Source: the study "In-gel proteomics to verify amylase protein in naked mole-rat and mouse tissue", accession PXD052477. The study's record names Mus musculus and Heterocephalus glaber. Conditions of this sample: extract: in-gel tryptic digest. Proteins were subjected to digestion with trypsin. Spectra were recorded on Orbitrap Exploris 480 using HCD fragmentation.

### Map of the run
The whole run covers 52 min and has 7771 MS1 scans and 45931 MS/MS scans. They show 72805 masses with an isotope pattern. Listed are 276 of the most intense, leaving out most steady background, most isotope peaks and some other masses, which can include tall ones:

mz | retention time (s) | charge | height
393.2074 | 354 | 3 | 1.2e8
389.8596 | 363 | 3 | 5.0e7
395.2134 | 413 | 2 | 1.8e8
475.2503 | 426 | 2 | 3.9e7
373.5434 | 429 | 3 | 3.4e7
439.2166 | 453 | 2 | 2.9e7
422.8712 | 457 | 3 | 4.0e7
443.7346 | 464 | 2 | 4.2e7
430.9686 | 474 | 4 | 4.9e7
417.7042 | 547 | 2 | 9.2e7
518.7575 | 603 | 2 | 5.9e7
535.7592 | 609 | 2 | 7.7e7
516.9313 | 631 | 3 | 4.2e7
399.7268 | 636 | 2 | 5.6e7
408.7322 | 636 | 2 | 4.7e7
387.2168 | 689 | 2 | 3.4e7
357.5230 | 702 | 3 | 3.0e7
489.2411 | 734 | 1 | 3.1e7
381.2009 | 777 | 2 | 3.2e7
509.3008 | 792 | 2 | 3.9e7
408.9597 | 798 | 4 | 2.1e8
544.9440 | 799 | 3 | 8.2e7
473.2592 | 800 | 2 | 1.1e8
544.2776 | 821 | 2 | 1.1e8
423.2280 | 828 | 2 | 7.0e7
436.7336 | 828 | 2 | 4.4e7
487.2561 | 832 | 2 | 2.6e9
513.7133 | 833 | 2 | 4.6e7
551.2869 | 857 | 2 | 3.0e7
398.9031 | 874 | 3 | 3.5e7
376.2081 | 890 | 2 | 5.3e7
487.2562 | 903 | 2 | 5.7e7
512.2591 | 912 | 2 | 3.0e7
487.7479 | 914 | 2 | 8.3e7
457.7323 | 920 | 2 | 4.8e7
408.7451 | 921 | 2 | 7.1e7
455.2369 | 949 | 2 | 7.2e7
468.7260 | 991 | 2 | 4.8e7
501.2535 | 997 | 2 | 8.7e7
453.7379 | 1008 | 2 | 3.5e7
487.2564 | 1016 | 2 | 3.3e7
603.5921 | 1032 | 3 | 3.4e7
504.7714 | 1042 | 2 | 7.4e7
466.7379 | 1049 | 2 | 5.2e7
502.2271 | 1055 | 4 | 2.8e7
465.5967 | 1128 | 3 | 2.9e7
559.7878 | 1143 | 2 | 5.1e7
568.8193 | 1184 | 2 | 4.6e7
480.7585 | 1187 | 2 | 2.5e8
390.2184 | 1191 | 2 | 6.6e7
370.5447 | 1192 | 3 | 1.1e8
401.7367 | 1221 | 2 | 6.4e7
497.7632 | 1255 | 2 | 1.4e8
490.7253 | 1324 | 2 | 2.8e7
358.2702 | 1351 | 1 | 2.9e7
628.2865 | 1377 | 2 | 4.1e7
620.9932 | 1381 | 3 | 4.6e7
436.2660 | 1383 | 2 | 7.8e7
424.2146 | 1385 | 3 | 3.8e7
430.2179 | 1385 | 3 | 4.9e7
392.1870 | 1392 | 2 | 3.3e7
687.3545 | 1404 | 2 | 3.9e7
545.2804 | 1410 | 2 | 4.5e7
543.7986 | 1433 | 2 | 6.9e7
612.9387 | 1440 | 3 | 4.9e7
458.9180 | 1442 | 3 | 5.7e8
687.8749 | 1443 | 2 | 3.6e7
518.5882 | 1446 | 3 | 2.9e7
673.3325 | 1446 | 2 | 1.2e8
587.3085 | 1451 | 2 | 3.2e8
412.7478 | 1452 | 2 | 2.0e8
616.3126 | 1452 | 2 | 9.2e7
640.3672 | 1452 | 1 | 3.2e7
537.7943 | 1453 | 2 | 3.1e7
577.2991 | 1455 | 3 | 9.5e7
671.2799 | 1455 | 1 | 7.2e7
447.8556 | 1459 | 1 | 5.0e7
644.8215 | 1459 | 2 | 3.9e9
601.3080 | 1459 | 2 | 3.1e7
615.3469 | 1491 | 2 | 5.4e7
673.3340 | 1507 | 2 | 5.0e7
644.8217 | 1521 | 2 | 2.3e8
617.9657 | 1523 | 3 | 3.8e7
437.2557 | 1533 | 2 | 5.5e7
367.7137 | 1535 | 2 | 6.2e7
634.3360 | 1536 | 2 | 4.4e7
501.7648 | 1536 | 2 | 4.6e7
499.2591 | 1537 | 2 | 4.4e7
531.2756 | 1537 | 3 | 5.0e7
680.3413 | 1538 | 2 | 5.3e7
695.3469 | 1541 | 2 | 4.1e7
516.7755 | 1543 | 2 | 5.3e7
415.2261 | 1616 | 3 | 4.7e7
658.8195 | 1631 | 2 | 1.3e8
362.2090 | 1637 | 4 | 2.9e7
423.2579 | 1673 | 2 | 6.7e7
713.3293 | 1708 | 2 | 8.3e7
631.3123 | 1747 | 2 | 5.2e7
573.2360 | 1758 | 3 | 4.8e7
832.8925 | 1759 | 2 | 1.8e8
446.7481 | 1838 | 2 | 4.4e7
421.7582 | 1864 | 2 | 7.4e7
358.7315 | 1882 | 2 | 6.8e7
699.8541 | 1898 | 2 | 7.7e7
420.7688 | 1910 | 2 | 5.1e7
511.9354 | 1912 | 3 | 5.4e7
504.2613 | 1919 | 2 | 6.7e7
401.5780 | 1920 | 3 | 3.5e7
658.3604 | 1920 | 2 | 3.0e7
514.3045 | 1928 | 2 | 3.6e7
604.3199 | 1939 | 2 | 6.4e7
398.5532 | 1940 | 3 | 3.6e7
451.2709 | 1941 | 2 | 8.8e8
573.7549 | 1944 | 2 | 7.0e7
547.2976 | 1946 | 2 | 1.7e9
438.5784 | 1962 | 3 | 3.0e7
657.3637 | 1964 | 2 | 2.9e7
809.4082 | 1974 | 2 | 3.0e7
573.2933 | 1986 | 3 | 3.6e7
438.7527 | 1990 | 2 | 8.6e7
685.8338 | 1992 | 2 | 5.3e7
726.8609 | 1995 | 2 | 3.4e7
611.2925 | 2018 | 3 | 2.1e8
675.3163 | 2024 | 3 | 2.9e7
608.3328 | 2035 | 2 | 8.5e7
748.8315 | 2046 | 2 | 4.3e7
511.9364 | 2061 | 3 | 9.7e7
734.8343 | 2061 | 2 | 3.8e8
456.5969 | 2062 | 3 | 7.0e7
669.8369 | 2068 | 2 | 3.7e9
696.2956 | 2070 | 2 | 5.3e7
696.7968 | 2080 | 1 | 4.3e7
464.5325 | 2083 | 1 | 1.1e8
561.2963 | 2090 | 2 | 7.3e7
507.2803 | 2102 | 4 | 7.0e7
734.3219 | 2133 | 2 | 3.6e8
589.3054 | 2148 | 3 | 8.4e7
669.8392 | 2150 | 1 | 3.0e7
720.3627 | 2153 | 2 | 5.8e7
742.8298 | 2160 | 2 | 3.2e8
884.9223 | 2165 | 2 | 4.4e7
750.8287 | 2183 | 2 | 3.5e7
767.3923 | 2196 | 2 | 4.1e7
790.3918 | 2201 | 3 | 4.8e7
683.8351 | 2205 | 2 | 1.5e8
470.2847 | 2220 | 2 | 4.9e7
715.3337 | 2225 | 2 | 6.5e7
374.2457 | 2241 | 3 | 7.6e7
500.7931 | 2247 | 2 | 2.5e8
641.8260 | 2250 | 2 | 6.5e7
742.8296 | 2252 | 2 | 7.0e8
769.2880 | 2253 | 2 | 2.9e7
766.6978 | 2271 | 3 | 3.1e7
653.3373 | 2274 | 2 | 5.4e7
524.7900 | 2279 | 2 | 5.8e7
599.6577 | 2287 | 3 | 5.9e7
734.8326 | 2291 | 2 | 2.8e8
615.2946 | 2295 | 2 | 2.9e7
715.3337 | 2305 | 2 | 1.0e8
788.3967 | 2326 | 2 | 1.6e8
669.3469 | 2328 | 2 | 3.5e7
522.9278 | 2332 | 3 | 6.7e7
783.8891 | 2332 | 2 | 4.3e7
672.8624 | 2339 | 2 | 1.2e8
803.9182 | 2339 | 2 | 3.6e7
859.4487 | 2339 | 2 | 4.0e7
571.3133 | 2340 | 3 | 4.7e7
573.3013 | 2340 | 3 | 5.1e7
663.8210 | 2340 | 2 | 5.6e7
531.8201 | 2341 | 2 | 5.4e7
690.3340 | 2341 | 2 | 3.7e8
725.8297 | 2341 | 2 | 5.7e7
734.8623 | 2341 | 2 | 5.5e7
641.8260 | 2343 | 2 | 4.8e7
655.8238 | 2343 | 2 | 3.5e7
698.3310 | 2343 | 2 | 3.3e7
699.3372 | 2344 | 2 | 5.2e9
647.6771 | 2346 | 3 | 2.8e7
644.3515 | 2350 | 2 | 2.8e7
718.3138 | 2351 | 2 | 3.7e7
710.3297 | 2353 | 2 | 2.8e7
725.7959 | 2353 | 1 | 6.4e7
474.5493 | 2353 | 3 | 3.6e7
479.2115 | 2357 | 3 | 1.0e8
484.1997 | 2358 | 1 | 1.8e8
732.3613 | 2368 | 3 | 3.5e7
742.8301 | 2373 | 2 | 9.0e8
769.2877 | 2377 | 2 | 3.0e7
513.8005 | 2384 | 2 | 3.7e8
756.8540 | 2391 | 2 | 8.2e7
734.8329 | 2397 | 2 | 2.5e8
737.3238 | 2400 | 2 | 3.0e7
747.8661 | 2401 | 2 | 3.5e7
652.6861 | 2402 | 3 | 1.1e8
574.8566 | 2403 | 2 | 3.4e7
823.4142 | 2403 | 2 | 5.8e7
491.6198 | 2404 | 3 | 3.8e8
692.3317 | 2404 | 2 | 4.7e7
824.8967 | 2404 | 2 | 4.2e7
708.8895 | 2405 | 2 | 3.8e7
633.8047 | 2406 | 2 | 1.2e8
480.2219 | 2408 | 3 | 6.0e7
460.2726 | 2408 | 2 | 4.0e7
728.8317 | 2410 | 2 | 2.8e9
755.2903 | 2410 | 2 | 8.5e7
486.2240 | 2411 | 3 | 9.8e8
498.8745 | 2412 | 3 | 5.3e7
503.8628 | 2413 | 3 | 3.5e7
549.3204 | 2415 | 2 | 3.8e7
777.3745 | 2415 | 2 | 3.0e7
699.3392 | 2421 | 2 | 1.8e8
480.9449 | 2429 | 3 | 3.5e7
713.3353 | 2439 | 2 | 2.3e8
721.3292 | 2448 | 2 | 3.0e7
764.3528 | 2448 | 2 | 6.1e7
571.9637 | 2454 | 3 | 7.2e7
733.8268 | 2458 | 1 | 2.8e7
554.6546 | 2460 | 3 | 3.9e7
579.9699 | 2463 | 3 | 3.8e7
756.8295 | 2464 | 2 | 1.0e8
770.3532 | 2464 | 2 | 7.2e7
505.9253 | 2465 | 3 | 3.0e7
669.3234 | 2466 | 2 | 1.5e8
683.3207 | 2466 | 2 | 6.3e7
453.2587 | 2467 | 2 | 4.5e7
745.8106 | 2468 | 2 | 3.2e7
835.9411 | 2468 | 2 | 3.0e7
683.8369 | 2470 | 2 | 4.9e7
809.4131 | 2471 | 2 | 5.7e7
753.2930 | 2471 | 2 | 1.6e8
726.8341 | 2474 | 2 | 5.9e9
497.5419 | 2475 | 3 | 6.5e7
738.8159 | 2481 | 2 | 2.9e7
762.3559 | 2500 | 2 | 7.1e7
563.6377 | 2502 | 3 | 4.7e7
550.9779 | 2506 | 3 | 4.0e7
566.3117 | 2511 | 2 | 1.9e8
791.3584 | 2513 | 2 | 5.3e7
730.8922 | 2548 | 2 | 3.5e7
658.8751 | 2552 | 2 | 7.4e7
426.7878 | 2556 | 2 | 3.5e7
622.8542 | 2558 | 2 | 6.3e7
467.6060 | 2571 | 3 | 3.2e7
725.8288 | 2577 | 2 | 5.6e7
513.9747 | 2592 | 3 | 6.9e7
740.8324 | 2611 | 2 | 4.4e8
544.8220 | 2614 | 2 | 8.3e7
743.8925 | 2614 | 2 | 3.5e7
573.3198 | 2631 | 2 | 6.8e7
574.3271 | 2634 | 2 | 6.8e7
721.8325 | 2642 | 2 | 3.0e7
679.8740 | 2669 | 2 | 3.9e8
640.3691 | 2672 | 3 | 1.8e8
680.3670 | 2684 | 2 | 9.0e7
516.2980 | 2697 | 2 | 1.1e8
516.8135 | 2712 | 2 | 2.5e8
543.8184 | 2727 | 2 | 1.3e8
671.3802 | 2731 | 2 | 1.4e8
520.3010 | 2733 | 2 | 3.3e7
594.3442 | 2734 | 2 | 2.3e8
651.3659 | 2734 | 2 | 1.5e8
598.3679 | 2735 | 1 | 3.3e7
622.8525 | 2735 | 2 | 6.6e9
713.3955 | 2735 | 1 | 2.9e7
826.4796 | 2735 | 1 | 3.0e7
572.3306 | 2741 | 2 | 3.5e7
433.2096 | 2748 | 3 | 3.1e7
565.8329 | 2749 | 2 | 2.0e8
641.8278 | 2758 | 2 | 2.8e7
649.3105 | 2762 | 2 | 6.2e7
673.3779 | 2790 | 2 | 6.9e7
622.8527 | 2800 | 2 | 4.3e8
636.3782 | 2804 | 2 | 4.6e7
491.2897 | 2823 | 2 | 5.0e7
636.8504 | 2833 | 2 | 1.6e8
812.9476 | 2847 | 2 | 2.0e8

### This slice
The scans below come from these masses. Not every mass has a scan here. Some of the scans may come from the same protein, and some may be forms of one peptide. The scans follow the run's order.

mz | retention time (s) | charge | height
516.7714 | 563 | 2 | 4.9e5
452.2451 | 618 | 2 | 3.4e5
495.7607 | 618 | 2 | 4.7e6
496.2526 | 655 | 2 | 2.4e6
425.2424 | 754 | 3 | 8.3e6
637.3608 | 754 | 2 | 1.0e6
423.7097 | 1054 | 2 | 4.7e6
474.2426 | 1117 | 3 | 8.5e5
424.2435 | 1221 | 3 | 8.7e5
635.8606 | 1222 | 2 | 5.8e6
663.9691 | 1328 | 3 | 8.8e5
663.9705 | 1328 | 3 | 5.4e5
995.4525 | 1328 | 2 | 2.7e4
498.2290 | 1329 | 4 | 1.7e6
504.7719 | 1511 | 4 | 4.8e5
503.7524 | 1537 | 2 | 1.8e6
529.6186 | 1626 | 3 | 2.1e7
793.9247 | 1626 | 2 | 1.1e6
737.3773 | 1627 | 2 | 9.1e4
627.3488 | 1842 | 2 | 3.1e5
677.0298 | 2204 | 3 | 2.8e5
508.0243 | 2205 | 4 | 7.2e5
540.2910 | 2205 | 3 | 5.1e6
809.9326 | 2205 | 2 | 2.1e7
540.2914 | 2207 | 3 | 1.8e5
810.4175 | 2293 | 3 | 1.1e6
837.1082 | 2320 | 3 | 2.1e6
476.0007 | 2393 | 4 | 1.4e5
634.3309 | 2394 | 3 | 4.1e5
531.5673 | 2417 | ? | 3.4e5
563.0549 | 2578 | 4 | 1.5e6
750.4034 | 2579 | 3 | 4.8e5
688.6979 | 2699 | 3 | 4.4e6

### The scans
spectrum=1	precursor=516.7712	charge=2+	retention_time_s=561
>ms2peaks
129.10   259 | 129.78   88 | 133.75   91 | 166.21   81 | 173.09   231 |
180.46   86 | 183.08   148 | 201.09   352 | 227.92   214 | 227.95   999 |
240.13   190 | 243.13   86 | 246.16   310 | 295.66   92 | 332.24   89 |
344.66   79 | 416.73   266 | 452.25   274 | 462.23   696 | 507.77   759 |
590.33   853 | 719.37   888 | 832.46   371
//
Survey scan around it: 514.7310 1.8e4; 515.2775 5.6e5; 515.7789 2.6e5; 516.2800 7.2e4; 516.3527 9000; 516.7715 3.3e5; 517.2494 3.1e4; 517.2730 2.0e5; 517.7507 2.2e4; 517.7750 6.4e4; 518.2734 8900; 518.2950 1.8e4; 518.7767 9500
Best hit: EALEKSEAR [0.99]
Source protein: Myosin-6 (GW7_06150, G5ASL9, Heterocephalus glaber)
Fragment ions:
- y6, 719.37
- y5, 590.33
- precursor-H2O^2+, 507.77
- y4, 462.23
- y7, 832.46
- b2, 201.09
- y2, 246.16
- y8^2+, 452.25
- y7^2+, 416.73
- a2, 173.09
- b2-H2O, 183.08
- y5^2+, 295.66
- LE internal, 243.13

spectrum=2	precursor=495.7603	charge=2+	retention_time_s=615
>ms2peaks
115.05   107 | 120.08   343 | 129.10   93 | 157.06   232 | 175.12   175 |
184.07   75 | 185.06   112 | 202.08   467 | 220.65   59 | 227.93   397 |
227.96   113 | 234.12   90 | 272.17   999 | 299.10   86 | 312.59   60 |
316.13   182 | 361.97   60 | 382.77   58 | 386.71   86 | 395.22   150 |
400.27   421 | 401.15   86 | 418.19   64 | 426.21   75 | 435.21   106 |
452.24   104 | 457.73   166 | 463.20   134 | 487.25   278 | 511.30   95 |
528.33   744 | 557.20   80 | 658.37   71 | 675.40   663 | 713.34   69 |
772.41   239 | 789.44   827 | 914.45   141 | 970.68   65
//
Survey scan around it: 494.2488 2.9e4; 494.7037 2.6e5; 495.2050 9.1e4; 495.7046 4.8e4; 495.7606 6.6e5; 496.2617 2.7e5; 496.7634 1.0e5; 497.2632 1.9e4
Best hit: SNNFQKPR [0.99]
Source protein: Myosin-6 (GW7_06150, G5ASL9, Heterocephalus glaber) (or a close relative)
Fragment ions:
- y2, 272.17
- y6, 789.44
- y4, 528.33
- y5, 675.40
- b2, 202.08
- y3, 400.27
- imm(F), 120.08
- precursor-NH3^2+, 487.25
- y6-NH3, 772.41
- b3, 316.13
- y1, 175.12
- y6^2+, 395.22
- b4, 463.20
- b2-NH3, 185.06
- y7^2+, 452.24
- y4-NH3, 511.30
- y6-NH3^2+, 386.71
- b3-NH3, 299.10
- b2-H2O, 184.07
- y5-NH3, 658.37

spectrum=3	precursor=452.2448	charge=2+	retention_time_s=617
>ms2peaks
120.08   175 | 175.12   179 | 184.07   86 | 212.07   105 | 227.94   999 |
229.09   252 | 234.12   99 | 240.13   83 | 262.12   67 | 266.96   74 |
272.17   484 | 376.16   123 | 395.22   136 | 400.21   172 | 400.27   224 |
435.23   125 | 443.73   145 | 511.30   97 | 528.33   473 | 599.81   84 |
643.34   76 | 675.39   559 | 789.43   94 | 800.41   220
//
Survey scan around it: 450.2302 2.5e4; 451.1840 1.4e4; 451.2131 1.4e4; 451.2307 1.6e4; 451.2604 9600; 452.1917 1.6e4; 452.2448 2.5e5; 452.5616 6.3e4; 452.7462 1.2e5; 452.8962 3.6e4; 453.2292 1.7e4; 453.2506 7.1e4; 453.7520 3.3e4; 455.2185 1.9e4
Against scan 2, this peptide measures about 87.03 Da lighter. The two peak together, so the shorter may have broken off the longer in the ion source. Shared peaks include scan 2's y1, y2, y3, y4, y5, y6 and y6^2+. Shifted by that mass: that scan's b3 to 229.09 (b2 here), b4 to 376.16 (b3 here).
Best hit: NNFQKPR [0.99]
Source protein: Myosin-6 (GW7_06150, G5ASL9, Heterocephalus glaber) (or a close relative)
Fragment ions:
- y5, 675.39
- y2, 272.17
- y4, 528.33
- b2, 229.09
- y3, 400.27
- y1, 175.12
- imm(F), 120.08
- precursor-NH3^2+, 443.73
- y6^2+, 395.22
- b3, 376.16
- b2-NH3, 212.07
- y4-NH3, 511.30
- y6, 789.43

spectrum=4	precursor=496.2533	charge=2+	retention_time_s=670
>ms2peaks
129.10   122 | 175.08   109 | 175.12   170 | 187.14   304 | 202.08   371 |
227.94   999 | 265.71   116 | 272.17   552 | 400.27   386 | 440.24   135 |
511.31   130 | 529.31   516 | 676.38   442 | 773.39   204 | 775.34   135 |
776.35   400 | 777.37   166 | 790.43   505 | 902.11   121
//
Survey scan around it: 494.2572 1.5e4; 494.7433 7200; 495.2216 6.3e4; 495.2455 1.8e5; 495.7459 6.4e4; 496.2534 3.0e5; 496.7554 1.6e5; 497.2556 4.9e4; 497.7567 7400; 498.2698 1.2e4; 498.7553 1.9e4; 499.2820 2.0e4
Relative to scan 2, the neutral mass is about 0.99 Da heavier. Recurring here: scan 2's b2, y1, y2 and y3. Shifted by that mass: scan 2's y4 to 529.31, y5 to 676.38, y6 to 790.43.
Best hit: SNNFQ[Deamidated]KPR [0.99]
Source protein: Myosin-6 (GW7_06150, G5ASL9, Heterocephalus glaber) (or a close relative)
Fragment ions:
- y2, 272.17
- y4, 529.31
- y6, 790.43
- y5, 676.38
- y3, 400.27
- b2, 202.08
- y1, 175.12

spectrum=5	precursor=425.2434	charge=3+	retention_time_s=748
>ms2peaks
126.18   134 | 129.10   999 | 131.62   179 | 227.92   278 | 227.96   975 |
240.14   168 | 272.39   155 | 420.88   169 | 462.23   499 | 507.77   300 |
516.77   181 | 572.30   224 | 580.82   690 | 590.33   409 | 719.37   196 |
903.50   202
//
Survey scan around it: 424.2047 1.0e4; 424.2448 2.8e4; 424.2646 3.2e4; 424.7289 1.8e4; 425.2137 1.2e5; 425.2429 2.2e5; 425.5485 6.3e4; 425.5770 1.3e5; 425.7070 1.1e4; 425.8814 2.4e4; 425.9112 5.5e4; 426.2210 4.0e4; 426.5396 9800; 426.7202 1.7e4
Against scan 1, this peptide measures about 241.18 Da heavier. The peaks in common include scan 1's y4, y5 and y6.
Best hit: IKEALEKSEAR [0.99]
Source protein: Myosin-6 (GW7_06150, G5ASL9, Heterocephalus glaber)
Fragment ions:
- y10^2+, 580.82
- y4, 462.23
- y5, 590.33
- y9-H2O^2+, 507.77
- y5-H2O, 572.30
- y8, 903.50
- y6, 719.37
- y9^2+, 516.77

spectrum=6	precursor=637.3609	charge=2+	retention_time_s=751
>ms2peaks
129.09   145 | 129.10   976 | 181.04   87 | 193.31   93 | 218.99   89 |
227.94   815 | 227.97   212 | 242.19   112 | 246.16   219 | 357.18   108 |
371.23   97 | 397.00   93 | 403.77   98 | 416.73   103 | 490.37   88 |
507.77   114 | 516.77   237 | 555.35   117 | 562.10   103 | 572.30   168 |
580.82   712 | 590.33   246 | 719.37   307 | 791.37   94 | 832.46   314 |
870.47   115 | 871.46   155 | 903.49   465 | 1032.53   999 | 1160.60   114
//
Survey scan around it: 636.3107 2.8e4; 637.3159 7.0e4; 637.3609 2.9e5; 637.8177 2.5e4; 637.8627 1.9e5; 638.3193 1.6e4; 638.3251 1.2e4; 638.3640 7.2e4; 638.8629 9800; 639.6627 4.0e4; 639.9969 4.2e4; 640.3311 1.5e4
The same neutral mass as scan 5, in a different charge state and at about the same time. The peaks in common include scan 5's y5, y6, y8, y9^2+ and y10^2+.
Best hit: IKEALEKSEAR [0.99]
Source protein: Myosin-6 (GW7_06150, G5ASL9, Heterocephalus glaber)
Fragment ions:
- y9, 1032.53
- y10^2+, 580.82
- y8, 903.49
- y7, 832.46
- y6, 719.37
- y5, 590.33
- y9^2+, 516.77
- y2, 246.16
- y10-NH3^2+, 572.30
- b5, 555.35
- y9-H2O^2+, 507.77
- b2, 242.19
- y7^2+, 416.73
- b3, 371.23

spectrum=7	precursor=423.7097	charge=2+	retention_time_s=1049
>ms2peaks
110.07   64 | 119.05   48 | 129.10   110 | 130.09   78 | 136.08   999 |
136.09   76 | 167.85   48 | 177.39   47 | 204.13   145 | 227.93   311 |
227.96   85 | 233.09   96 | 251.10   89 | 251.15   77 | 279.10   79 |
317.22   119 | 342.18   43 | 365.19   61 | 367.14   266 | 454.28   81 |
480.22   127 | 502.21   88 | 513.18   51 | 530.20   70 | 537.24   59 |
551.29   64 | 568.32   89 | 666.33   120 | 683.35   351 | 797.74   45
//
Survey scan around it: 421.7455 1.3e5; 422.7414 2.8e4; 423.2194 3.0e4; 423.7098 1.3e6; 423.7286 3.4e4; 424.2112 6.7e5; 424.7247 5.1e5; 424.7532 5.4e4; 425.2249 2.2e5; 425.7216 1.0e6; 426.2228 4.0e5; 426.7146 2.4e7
Best hit: YDNHLGK [0.99]
Source protein: Myosin-6 (GW7_06150, G5ASL9, Heterocephalus glaber) (or a close relative)
Fragment ions:
- imm(Y), 136.08
- y6, 683.35
- DNH internal, 367.14
- y2, 204.13
- DNHL internal, 480.22
- y6-NH3, 666.33
- y3, 317.22
- y1-H2O, 129.10
- a2, 251.10
- y5, 568.32
- a4, 502.21
- y4, 454.28
- b2, 279.10
- y1-NH3, 130.09
- HL internal, 251.15
- b4, 530.20
- y5-NH3, 551.29
- imm(H), 110.07
- NHL internal, 365.19
- b4-NH3, 513.18
- y6^2+, 342.18

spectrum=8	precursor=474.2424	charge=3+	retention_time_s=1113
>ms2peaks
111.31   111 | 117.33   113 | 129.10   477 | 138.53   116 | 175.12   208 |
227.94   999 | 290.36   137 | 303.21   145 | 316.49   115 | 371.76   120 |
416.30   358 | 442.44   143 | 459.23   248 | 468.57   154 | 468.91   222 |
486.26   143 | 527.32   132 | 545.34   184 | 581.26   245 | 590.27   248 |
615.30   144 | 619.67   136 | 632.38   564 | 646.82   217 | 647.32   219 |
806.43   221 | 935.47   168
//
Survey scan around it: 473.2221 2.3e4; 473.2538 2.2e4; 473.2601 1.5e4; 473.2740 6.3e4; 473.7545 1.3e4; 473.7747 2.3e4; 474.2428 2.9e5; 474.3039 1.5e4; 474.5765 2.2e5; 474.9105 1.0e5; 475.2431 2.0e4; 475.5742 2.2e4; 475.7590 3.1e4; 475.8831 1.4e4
Best hit: KLEDEC[Propionamide]SELKR [0.90]
Source protein: Myosin-6 (GW7_06150, G5ASL9, Heterocephalus glaber)
Fragment ions:
- y5, 632.38
- y3, 416.30
- y7-H2O^2+, 459.23
- y9^2+, 590.27
- y9-H2O^2+, 581.26
- precursor-NH3^3+ M+1, 468.91
- y6, 806.43
- y10^2+ M+1, 647.32
- y10^2+, 646.82
- y1, 175.12
- y4, 545.34
- y7, 935.47
- precursor-NH3^3+, 468.57
- y2, 303.21
- b5, 615.30
- b4, 486.26
- y4-H2O, 527.32

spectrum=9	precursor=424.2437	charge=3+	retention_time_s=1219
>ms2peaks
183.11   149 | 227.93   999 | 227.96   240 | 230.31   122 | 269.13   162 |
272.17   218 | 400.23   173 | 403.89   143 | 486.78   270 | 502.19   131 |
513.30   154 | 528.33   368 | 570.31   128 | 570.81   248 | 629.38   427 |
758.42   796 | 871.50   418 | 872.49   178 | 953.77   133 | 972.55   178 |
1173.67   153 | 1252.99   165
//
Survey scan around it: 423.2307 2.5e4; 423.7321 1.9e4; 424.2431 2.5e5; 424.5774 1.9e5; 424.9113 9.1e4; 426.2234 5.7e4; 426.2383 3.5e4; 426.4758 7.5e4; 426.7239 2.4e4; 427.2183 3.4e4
Best hit: INATLETKQPR [0.99]
Source protein: Myosin-6 (GW7_06150, G5ASL9, Heterocephalus glaber) (or a close relative)
Fragment ions:
- y6, 758.42
- y5, 629.38
- b8, 871.50
- y4, 528.33
- y8^2+, 486.78
- y10-NH3^2+, 570.81
- y2, 272.17
- y8, 972.55
- y3, 400.23
- b5, 513.30
- y10-H2O^2+, 570.31

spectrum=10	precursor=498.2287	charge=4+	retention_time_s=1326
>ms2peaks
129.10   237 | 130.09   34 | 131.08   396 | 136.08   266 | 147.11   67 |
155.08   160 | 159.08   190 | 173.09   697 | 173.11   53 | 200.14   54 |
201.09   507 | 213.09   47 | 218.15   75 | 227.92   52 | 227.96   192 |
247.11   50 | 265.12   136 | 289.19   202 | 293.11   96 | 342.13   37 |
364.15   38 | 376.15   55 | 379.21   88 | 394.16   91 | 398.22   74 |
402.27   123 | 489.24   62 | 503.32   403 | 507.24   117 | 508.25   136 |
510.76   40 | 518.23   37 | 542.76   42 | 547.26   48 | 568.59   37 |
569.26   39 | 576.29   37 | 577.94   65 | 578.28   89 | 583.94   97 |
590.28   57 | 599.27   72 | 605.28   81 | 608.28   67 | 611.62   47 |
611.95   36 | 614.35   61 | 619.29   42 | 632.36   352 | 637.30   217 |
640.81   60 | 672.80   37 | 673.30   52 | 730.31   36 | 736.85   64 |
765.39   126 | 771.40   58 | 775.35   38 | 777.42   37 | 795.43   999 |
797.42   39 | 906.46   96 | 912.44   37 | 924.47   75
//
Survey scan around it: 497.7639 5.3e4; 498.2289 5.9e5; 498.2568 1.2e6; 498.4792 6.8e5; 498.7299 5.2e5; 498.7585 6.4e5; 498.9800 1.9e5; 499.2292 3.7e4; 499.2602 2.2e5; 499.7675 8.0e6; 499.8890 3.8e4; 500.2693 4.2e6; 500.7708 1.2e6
Best hit: SAETEKEMATM[Oxidation]KEEFGR [0.98]
Source protein: Myosin-6 (GW7_06150, G5ASL9, Heterocephalus glaber)
Fragment ions:
- a2, 131.08
- y5, 637.30
- b2, 159.08
- y4, 508.25
- y6, 765.39
- y8^2+, 507.24
- y3, 379.21
- y10-H2O^2+, 599.27
- y10^2+, 608.28
- y12^2+, 736.85
- y11-CH4SO^2+, 640.81
- y11^2+ M+1, 673.30
- y9^2+, 542.76
- y5-H2O, 619.29
- y9-CH4SO^2+, 510.76
- b7, 775.35
- y7, 912.44
- y11^2+, 672.80
- EKEM internal, 518.23
- y10-CH4SO^2+, 576.29

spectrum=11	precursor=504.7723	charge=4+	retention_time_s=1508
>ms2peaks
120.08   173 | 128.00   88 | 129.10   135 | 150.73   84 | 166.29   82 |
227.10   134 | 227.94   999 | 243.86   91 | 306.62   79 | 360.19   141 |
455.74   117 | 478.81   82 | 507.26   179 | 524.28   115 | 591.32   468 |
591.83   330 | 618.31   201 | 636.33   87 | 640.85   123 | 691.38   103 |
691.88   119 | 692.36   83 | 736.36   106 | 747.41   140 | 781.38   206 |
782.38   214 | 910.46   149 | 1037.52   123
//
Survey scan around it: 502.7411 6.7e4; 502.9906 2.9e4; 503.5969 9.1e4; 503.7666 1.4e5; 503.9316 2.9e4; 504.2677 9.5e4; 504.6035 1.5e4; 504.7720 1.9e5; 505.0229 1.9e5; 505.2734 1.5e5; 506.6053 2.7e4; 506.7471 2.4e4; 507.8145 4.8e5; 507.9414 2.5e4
Best hit: KGSSFQTVSALHRENLNK [0.90]
Source protein: Myosin-6 (GW7_06150, G5ASL9, Heterocephalus glaber) (or a close relative)
Fragment ions:
- y10^2+, 591.32
- b5, 507.26
- imm(F), 120.08
- b4, 360.19
- y1-H2O, 129.10
- y11^2+, 640.85
- y12^2+ M+1, 691.88
- y7^2+, 455.74
- b7, 736.36
- y12^2+, 691.38

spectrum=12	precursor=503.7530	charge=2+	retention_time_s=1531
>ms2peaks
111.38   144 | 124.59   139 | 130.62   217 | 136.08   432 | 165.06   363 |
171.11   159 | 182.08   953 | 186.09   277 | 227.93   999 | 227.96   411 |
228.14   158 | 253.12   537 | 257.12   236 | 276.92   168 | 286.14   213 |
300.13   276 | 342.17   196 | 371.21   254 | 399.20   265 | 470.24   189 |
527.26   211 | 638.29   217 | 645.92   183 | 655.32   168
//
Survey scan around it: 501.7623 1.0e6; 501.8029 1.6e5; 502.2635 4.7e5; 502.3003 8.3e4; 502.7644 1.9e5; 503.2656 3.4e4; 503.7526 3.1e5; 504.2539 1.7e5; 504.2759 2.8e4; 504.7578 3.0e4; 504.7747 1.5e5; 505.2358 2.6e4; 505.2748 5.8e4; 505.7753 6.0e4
Best hit: GQNVQQVAY [0.99]
Source protein: Myosin-6 (GW7_06150, G5ASL9, Heterocephalus glaber)
Fragment ions:
- y1, 182.08
- y2, 253.12
- imm(Y), 136.08
- b2, 186.09
- b3, 300.13
- b4, 399.20
- a4, 371.21
- QQ internal, 257.12
- b6-NH3, 638.29
- b5, 527.26
- b6, 655.32
- VA internal, 171.11

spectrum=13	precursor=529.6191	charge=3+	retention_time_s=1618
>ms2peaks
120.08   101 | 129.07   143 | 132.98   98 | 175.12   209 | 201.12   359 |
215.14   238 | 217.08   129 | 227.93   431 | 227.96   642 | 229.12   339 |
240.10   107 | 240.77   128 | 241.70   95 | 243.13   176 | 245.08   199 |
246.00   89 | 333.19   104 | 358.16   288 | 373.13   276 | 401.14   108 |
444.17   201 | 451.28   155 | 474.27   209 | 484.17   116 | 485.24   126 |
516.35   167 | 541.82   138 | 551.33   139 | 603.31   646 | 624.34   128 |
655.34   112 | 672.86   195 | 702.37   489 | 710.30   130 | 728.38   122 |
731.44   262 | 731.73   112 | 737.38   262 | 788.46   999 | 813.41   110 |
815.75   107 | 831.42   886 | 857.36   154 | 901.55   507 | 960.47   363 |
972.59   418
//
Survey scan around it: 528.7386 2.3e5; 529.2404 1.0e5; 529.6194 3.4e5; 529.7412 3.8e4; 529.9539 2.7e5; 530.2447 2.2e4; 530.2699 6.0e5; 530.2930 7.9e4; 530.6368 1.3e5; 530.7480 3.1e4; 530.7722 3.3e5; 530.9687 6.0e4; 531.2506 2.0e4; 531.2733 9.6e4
Best hit: IEDEQALGSQLQKK [0.99]
Source protein: Myosin-6 (GW7_06150, G5ASL9, Heterocephalus glaber)
Fragment ions:
- y7, 788.46
- y8, 901.55
- y9, 972.59
- b3, 358.16
- DEQ internal, 373.13
- y6, 731.44
- y13^2+, 737.38
- a2, 215.14
- DEQA internal, 444.17
- y12^2+, 672.86
- b2, 243.13
- y4, 516.35
- y8^2+, 451.28
- y10-H2O^2+, 541.82
- y13-H2O^2+, 728.38
Probable second peptide in the scan: VEEVEALDR (2+, m/z 530.27): y1 175.12, b2 229.12, y4 474.27, y5 603.31, y7 831.42, y8 960.47

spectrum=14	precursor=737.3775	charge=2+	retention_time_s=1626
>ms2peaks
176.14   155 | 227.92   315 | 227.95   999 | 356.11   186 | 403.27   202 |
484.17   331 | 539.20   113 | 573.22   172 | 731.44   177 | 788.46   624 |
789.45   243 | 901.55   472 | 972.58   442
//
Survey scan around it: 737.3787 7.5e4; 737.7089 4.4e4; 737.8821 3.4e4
Compared with scan 13, the neutral mass is about 113.10 Da lighter. The two peak together, so the shorter may have broken off the longer in the ion source. Shared peaks include scan 13's y6, y7, y8 and y9. Shifted by that mass: that scan's y4 to 403.27 (y3 here).
Best hit: EDEQALGSQLQKK [0.90]
Source protein: Myosin-6 (GW7_06150, G5ASL9, Heterocephalus glaber)
Fragment ions:
- y7, 788.46
- y8, 901.55
- y9, 972.58
- b4-H2O, 484.17
- y3, 403.27
- b3-H2O, 356.11
- y6, 731.44
- b5, 573.22

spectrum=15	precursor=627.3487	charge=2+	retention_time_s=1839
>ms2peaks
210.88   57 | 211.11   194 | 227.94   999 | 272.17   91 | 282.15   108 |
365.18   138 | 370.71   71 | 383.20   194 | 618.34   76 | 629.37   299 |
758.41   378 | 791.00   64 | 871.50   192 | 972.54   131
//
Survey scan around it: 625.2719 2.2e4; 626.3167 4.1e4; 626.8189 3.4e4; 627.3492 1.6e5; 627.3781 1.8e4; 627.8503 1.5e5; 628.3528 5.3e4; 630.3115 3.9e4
Against scan 9, this peptide measures about 17.03 Da lighter. Shared peaks include scan 9's y2, y5, y6 and y8.
Best hit: IN[Ammonia-loss]ATLETKQPR [0.75]
Source protein: Myosin-6 (GW7_06150, G5ASL9, Heterocephalus glaber) (or a close relative), if the peptide is right
Fragment ions:
- y6, 758.41
- y5, 629.37
- b2, 211.11
- b4, 383.20
- y7, 871.50
- b4-H2O, 365.18
- y8, 972.54
- b3, 282.15
- y2, 272.17
- precursor-H2O^2+, 618.34
- y6-H2O^2+, 370.71

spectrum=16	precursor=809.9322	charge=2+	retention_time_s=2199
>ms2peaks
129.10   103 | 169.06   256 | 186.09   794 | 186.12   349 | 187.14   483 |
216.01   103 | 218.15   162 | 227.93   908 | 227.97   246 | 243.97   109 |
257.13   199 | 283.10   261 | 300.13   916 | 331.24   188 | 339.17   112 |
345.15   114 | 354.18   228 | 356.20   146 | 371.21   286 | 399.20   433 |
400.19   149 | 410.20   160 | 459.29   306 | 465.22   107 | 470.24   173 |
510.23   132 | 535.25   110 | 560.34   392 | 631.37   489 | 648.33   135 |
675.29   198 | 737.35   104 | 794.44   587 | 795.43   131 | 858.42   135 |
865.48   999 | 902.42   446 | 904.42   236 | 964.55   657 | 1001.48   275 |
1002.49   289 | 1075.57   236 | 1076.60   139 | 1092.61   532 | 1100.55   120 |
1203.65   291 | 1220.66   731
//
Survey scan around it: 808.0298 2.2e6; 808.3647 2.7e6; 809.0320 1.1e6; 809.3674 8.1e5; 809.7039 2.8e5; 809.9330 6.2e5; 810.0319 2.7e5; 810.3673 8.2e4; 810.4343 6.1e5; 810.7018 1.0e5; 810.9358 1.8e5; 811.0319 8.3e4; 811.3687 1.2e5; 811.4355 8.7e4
Compared with scan 12, the neutral mass is about 612.36 Da heavier. Recurring here: that scan's b2, b3 and b4. Moved by the same mass: that scan's y1 to 794.44 (y8 here), y2 to 865.48 (y9 here).
Best hit: GQNVQQVAYATGALAK [0.99]
Source protein: Myosin-6 (GW7_06150, G5ASL9, Heterocephalus glaber)
Fragment ions:
- y9, 865.48
- b3, 300.13
- b2, 186.09
- y12, 1220.66
- y10, 964.55
- y8, 794.44
- y11, 1092.61
- y7, 631.37
- b4, 399.20
- y6, 560.34
- y5, 459.29
- y12-NH3, 1203.65
- a4, 371.21
- b3-NH3, 283.10
- b2-NH3, 169.06
- y11-NH3, 1075.57
- QQ internal, 257.13
- y3, 331.24
- y2, 218.15
- VQQ internal, 356.20
- b5-NH3, 510.23
- b7-NH3, 737.35
- y1-H2O, 129.10

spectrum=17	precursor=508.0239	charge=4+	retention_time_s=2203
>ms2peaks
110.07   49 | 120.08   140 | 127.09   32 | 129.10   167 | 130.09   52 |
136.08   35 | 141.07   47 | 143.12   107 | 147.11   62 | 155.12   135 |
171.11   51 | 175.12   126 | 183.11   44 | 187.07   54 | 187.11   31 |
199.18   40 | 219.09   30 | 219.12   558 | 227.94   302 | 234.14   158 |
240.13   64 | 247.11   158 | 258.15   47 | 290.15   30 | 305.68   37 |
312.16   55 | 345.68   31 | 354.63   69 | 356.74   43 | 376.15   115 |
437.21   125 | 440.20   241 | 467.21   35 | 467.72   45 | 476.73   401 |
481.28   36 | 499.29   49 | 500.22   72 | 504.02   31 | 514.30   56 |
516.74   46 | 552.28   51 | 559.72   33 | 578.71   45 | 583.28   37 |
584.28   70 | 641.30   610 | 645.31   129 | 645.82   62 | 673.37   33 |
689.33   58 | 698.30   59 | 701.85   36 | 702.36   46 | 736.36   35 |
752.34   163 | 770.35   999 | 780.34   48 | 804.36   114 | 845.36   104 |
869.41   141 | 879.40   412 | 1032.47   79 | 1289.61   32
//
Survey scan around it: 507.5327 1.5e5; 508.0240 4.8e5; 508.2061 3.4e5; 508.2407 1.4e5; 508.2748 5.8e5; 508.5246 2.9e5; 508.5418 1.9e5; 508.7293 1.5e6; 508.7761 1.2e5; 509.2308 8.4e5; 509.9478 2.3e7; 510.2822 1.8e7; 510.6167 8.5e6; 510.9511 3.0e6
Best hit: KGAEKLLGSLDIDHNQYK [0.90]
Source protein: Myosin-6 (GW7_06150, G5ASL9, Heterocephalus glaber) (or a close relative)
Fragment ions:
- y1-H2O, 129.10
- b3-H2O^2+, 120.08
- y11^2+, 645.31
- y6, 804.36
- y8, 1032.47
- b3-NH3, 240.13
- y1, 147.11
- y5, 689.33
- b5, 514.30
- y1-NH3, 130.09
- y4, 552.28
- imm(H), 110.07
- y8^2+, 516.74
- y12^2+ M+1, 702.36
- b6-NH3^2+, 305.68
- y12^2+, 701.85
- imm(Y), 136.08
- y11, 1289.61

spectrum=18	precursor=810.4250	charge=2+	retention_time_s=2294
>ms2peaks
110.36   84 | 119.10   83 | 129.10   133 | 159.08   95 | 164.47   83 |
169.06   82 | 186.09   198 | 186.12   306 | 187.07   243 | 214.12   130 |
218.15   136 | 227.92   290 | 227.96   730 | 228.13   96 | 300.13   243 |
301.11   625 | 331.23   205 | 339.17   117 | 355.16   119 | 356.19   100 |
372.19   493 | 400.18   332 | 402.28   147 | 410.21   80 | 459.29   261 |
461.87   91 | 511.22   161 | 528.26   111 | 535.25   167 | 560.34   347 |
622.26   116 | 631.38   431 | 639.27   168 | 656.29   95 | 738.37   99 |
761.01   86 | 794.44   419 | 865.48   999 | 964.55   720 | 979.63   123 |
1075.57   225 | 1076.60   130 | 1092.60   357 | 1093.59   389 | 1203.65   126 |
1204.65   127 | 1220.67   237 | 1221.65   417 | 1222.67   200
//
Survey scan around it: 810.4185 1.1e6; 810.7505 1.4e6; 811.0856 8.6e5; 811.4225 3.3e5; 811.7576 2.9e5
Compared with scan 16, this peptide measures about 0.99 Da heavier. Recurring here: that scan's y5, y6, y7, y8, y9, y10, y11 and y12. Moved by the same mass: that scan's b3 to 301.11, b4 to 400.18.
Best hit: GQN[Deamidated]VQQVAYATGALAK [0.70]; else GQ[Deamidated]NVQQVAYATGALAK [0.30]
Source protein: Myosin-6 (GW7_06150, G5ASL9, Heterocephalus glaber)
Fragment ions, assuming the first:
- y9, 865.48
- y10, 964.55
- b3, 301.11
- a4, 372.19
- y7, 631.38
- y8, 794.44
- y11, 1092.60
- y6, 560.34
- b4, 400.18
- y5, 459.29
- y12, 1220.67
- y3, 331.23
- b2, 186.09
- b6-NH3, 639.27
- b5-NH3, 511.22
- y4, 402.28
- y2, 218.15
- y1-H2O, 129.10
- y12-NH3 M+1, 1204.65
- y12-NH3, 1203.65
- VQQ internal, 356.19
- VQ internal, 228.13
- b6, 656.29
- TG internal, 159.08
- b2-NH3, 169.06

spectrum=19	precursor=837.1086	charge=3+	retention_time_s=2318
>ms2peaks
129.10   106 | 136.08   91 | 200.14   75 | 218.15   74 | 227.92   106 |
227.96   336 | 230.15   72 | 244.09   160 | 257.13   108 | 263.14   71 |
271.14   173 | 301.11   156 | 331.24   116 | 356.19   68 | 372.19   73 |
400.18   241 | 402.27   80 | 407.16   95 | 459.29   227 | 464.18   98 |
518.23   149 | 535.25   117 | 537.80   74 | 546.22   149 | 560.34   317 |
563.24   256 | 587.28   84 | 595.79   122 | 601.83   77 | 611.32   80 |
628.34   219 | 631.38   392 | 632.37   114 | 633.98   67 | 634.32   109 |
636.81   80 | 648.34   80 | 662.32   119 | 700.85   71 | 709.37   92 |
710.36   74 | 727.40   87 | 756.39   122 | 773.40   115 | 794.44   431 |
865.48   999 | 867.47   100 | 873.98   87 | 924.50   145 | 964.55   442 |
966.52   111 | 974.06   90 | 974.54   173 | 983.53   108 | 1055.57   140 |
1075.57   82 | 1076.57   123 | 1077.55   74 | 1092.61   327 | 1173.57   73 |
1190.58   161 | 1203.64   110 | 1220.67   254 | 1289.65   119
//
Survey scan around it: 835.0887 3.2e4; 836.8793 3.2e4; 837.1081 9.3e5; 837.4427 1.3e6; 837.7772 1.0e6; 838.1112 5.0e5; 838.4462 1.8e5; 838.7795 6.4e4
Against scan 16, this peptide measures about 890.45 Da heavier. The peaks in common include that scan's y5, y6, y7, y8, y9, y10, y11 and y12. Moved by the same mass: that scan's b3 to 1190.58 (b11 here), b4 to 1289.65 (b12 here).
Best hit: VGNEYVTKGQNVQQVAYATGALAK [0.99]
Source protein: Myosin-6 (GW7_06150, G5ASL9, Heterocephalus glaber)
Fragment ions:
- y9, 865.48
- y10, 964.55
- y8, 794.44
- y7, 631.38
- y11, 1092.61
- y6, 560.34
- b5, 563.24
- y12, 1220.67
- b4, 400.18
- y5, 459.29
- b3, 271.14
- b11, 1190.58
- NE internal, 244.09
- GNE internal, 301.11
- b5-NH3, 546.22
- y18^2+, 924.50
- y20^2+, 1055.57
- b11^2+, 595.79
- b6, 662.32
- b12, 1289.65
- a5, 535.25
- y3, 331.24
- b14^2+, 773.40
- y12-NH3, 1203.64
- a6, 634.32
- QQ internal, 257.13
- a2, 129.10
- GNEY internal, 464.18
- NEY internal, 407.16
- imm(Y), 136.08
- y17^2+, 873.98
- b11-NH3^2+, 587.28
- y11-NH3, 1075.57
- b12-NH3^2+, 636.81
- y4, 402.27
- y12-H2O^2+, 601.83
- y2-H2O, 200.14
- y2, 218.15
- y11-H2O^2+, 537.80
- b11-NH3, 1173.57
- a4, 372.19
- y5^2+, 230.15
- YV internal, 263.14
- b13-NH3^2+, 700.85
- VQQ internal, 356.19

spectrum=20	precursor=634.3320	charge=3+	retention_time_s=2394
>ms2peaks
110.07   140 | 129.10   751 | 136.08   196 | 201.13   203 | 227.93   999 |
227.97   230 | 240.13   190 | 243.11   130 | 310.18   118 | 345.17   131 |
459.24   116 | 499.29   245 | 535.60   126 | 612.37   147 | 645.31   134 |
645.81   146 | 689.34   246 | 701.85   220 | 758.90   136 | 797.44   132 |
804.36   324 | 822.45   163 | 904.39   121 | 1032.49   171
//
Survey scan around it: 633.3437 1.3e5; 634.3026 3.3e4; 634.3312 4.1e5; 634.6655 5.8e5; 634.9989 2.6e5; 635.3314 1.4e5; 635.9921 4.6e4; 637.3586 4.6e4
Relative to scan 17, this peptide measures about 128.09 Da lighter. Recurring here: scan 17's y5, y6, y8, y11^2+ and y12^2+.
Best hit: GAEKLLGSLDIDHNQYK [0.99]
Source protein: Myosin-6 (GW7_06150, G5ASL9, Heterocephalus glaber) (or a close relative)
Fragment ions:
- y1-H2O, 129.10
- y6, 804.36
- y5, 689.34
- b5, 499.29
- y12^2+, 701.85
- SL internal, 201.13
- imm(Y), 136.08
- y8, 1032.49
- y14^2+, 822.45
- b6, 612.37
- imm(H), 110.07
- y11^2+, 645.31
- y5^2+, 345.17
- y2, 310.18
- y7^2+, 459.24

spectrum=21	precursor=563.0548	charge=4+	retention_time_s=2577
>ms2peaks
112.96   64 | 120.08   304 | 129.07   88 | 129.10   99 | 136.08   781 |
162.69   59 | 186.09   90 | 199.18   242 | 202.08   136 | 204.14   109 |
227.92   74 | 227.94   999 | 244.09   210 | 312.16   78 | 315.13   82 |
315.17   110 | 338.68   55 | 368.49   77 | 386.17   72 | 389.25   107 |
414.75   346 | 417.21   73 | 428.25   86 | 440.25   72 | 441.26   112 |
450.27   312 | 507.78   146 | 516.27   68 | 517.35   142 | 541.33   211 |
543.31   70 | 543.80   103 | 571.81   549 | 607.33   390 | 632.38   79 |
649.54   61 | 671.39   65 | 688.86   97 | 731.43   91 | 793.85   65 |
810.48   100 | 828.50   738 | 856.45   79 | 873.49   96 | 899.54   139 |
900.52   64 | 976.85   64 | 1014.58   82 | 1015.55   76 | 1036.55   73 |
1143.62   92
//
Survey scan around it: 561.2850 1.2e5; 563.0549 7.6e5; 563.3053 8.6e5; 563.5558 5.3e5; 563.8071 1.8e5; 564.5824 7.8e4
Best hit: LLSNLFANYAGADAPVDKGKGK [0.99]
Source protein: Myosin-6 (GW7_06150, G5ASL9, Heterocephalus glaber)
Fragment ions:
- imm(Y), 136.08
- y8, 828.50
- y12^2+, 571.81
- y13^2+, 607.33
- y8^2+, 414.75
- y9^2+, 450.27
- imm(F), 120.08
- a2, 199.18
- b5, 541.33
- GAD internal, 244.09
- y10^2+, 507.78
- y5, 517.35
- y9, 899.54
- SN internal, 202.08
- y9-H2O^2+, 441.26
- y2, 204.14
- y4, 389.25
- y8-H2O, 810.48
- y1-H2O, 129.10
- y14^2+, 688.86
- b8, 873.49
- y7, 731.43
- AN internal, 186.09
- AG internal, 129.07
- b4, 428.25
- AGAD internal, 315.13
- y6, 632.38
- b8-NH3, 856.45
- PVD internal, 312.16
- b9, 1036.55
- PVDK internal, 440.25
- y11^2+, 543.31

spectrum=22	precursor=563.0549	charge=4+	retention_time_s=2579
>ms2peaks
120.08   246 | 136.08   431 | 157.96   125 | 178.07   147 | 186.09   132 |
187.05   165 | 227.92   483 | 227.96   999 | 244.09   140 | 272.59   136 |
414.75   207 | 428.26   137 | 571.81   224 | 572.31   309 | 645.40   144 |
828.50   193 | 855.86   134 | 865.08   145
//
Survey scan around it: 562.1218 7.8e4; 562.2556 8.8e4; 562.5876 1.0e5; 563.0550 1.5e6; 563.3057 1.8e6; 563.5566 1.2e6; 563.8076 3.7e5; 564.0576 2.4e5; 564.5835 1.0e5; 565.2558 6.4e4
The same precursor as scan 21 and at about the same time. The peaks in common include scan 21's b4, y8, y8^2+ and y12^2+.
Best hit: LLSNLFANYAGADAPVDKGKGK [0.60]
Source protein: Myosin-6 (GW7_06150, G5ASL9, Heterocephalus glaber), if the peptide is right
Fragment ions:
- imm(Y), 136.08
- y12^2+ M+1, 572.31
- imm(F), 120.08
- y12^2+, 571.81
- y8^2+, 414.75
- y8, 828.50
- GAD internal, 244.09
- b4, 428.26

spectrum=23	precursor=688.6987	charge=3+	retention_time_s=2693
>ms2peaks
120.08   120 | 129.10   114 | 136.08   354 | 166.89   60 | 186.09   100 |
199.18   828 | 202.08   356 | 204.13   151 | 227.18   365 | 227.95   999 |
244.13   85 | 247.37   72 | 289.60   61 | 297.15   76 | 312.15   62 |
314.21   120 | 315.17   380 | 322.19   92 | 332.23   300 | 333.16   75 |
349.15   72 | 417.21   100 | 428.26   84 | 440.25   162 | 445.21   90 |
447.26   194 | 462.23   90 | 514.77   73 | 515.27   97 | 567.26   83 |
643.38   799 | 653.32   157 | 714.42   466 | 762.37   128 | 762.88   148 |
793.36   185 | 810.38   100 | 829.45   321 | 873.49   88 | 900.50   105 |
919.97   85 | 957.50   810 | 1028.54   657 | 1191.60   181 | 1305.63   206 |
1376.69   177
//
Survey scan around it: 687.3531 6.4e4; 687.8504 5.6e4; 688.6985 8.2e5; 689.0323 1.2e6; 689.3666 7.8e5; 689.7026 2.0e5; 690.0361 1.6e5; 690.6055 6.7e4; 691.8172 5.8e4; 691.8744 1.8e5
Compared with scan 21, the neutral mass is about 185.12 Da lighter. Shared peaks include scan 21's b4, b8 and y2. Moved by the same mass, divided by the ion's charge: scan 21's y5 to 332.23 (y3 here), y6 to 447.26 (y4 here), y8 to 643.38 (y6 here), y8^2+ to 322.19 (y6^2+ here), y9 to 714.42 (y7 here).
Best hit: LLSNLFANYAGADAPVDKGK [0.99]
Source protein: Myosin-6 (GW7_06150, G5ASL9, Heterocephalus glaber)
Fragment ions:
- a2, 199.18
- y10, 957.50
- y6, 643.38
- y11, 1028.54
- y7, 714.42
- LSN internal, 315.17
- b2, 227.18
- SN internal, 202.08
- imm(Y), 136.08
- y8, 829.45
- y3, 332.23
- y13, 1305.63
- y4, 447.26
- y12, 1191.60
- y14, 1376.69
- PVDK internal, 440.25
- y13^2+, 653.32
- y2, 204.13
- y15^2+ M+1, 762.88
- y15^2+, 762.37
- imm(F), 120.08
- b3, 314.21
- y1-H2O, 129.10
- AN internal, 186.09
- y6^2+, 322.19
- b8, 873.49
- DK internal, 244.13
- b4, 428.26
- FAN internal, 333.16
- y11^2+, 514.77
- ANY internal, 349.15

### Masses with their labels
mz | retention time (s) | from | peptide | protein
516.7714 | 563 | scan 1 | EALEKSEAR | Myosin-6 (G5ASL9)
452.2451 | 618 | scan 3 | NNFQKPR | Myosin-6 (G5ASL9) (or a close relative)
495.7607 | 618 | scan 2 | SNNFQKPR | Myosin-6 (G5ASL9) (or a close relative)
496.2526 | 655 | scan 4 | SNNFQ[Deamidated]KPR | Myosin-6 (G5ASL9) (or a close relative)
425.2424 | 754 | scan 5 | IKEALEKSEAR | Myosin-6 (G5ASL9)
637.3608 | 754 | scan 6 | IKEALEKSEAR | Myosin-6 (G5ASL9)
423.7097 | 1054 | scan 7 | YDNHLGK | Myosin-6 (G5ASL9) (or a close relative)
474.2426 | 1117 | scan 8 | KLEDEC[Propionamide]SELKR | Myosin-6 (G5ASL9)
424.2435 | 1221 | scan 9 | INATLETKQPR | Myosin-6 (G5ASL9) (or a close relative)
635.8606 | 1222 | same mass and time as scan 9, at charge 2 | INATLETKQPR | Myosin-6 (G5ASL9) (or a close relative)
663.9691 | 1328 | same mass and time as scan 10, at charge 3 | SAETEKEMATM[Oxidation]KEEFGR | Myosin-6 (G5ASL9)
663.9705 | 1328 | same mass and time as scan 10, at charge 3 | SAETEKEMATM[Oxidation]KEEFGR | Myosin-6 (G5ASL9)
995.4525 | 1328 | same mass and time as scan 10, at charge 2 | SAETEKEMATM[Oxidation]KEEFGR | Myosin-6 (G5ASL9)
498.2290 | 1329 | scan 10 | SAETEKEMATM[Oxidation]KEEFGR | Myosin-6 (G5ASL9)
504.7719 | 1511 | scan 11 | KGSSFQTVSALHRENLNK | Myosin-6 (G5ASL9) (or a close relative)
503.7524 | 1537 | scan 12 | GQNVQQVAY | Myosin-6 (G5ASL9)
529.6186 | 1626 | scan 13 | IEDEQALGSQLQKK | Myosin-6 (G5ASL9)
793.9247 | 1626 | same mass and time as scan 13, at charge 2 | IEDEQALGSQLQKK | Myosin-6 (G5ASL9)
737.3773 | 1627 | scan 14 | EDEQALGSQLQKK | Myosin-6 (G5ASL9)
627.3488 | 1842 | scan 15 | IN[Ammonia-loss]ATLETKQPR (uncertain) | Myosin-6 (G5ASL9) (or a close relative), if the peptide is right
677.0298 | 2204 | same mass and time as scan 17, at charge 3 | KGAEKLLGSLDIDHNQYK | Myosin-6 (G5ASL9) (or a close relative)
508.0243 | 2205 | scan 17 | KGAEKLLGSLDIDHNQYK | Myosin-6 (G5ASL9) (or a close relative)
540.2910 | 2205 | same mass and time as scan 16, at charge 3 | GQNVQQVAYATGALAK | Myosin-6 (G5ASL9)
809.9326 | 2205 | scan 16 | GQNVQQVAYATGALAK | Myosin-6 (G5ASL9)
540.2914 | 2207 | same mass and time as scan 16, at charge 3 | GQNVQQVAYATGALAK | Myosin-6 (G5ASL9)
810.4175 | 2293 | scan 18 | GQN[Deamidated]VQQVAYATGALAK (site uncertain) | Myosin-6 (G5ASL9)
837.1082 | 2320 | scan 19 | VGNEYVTKGQNVQQVAYATGALAK | Myosin-6 (G5ASL9)
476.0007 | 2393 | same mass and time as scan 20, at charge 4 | GAEKLLGSLDIDHNQYK | Myosin-6 (G5ASL9) (or a close relative)
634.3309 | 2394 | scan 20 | GAEKLLGSLDIDHNQYK | Myosin-6 (G5ASL9) (or a close relative)
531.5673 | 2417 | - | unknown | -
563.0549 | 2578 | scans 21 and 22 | LLSNLFANYAGADAPVDKGKGK | Myosin-6 (G5ASL9)
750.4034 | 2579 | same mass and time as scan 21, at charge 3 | LLSNLFANYAGADAPVDKGKGK | Myosin-6 (G5ASL9)
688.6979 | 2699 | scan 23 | LLSNLFANYAGADAPVDKGK | Myosin-6 (G5ASL9)

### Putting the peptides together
- Scans 1, 2, 3, 4, 5, 6, 7, 8, 9, 10, 11, 12, 13, 14, 16, 17, 18, 19, 20, 21 and 23: 18 peptides of Myosin-6 (GW7_06150, G5ASL9, Heterocephalus glaber). These scans cover residues 399-422, 436-446, 546-560, 609-630, 816-833, 916-933, 1018-1045, 1116-1126 and 1300-1313 of its 4163 residues. 7 of the peptides could also come from a close relative. Scans 15 and 22 may belong here too.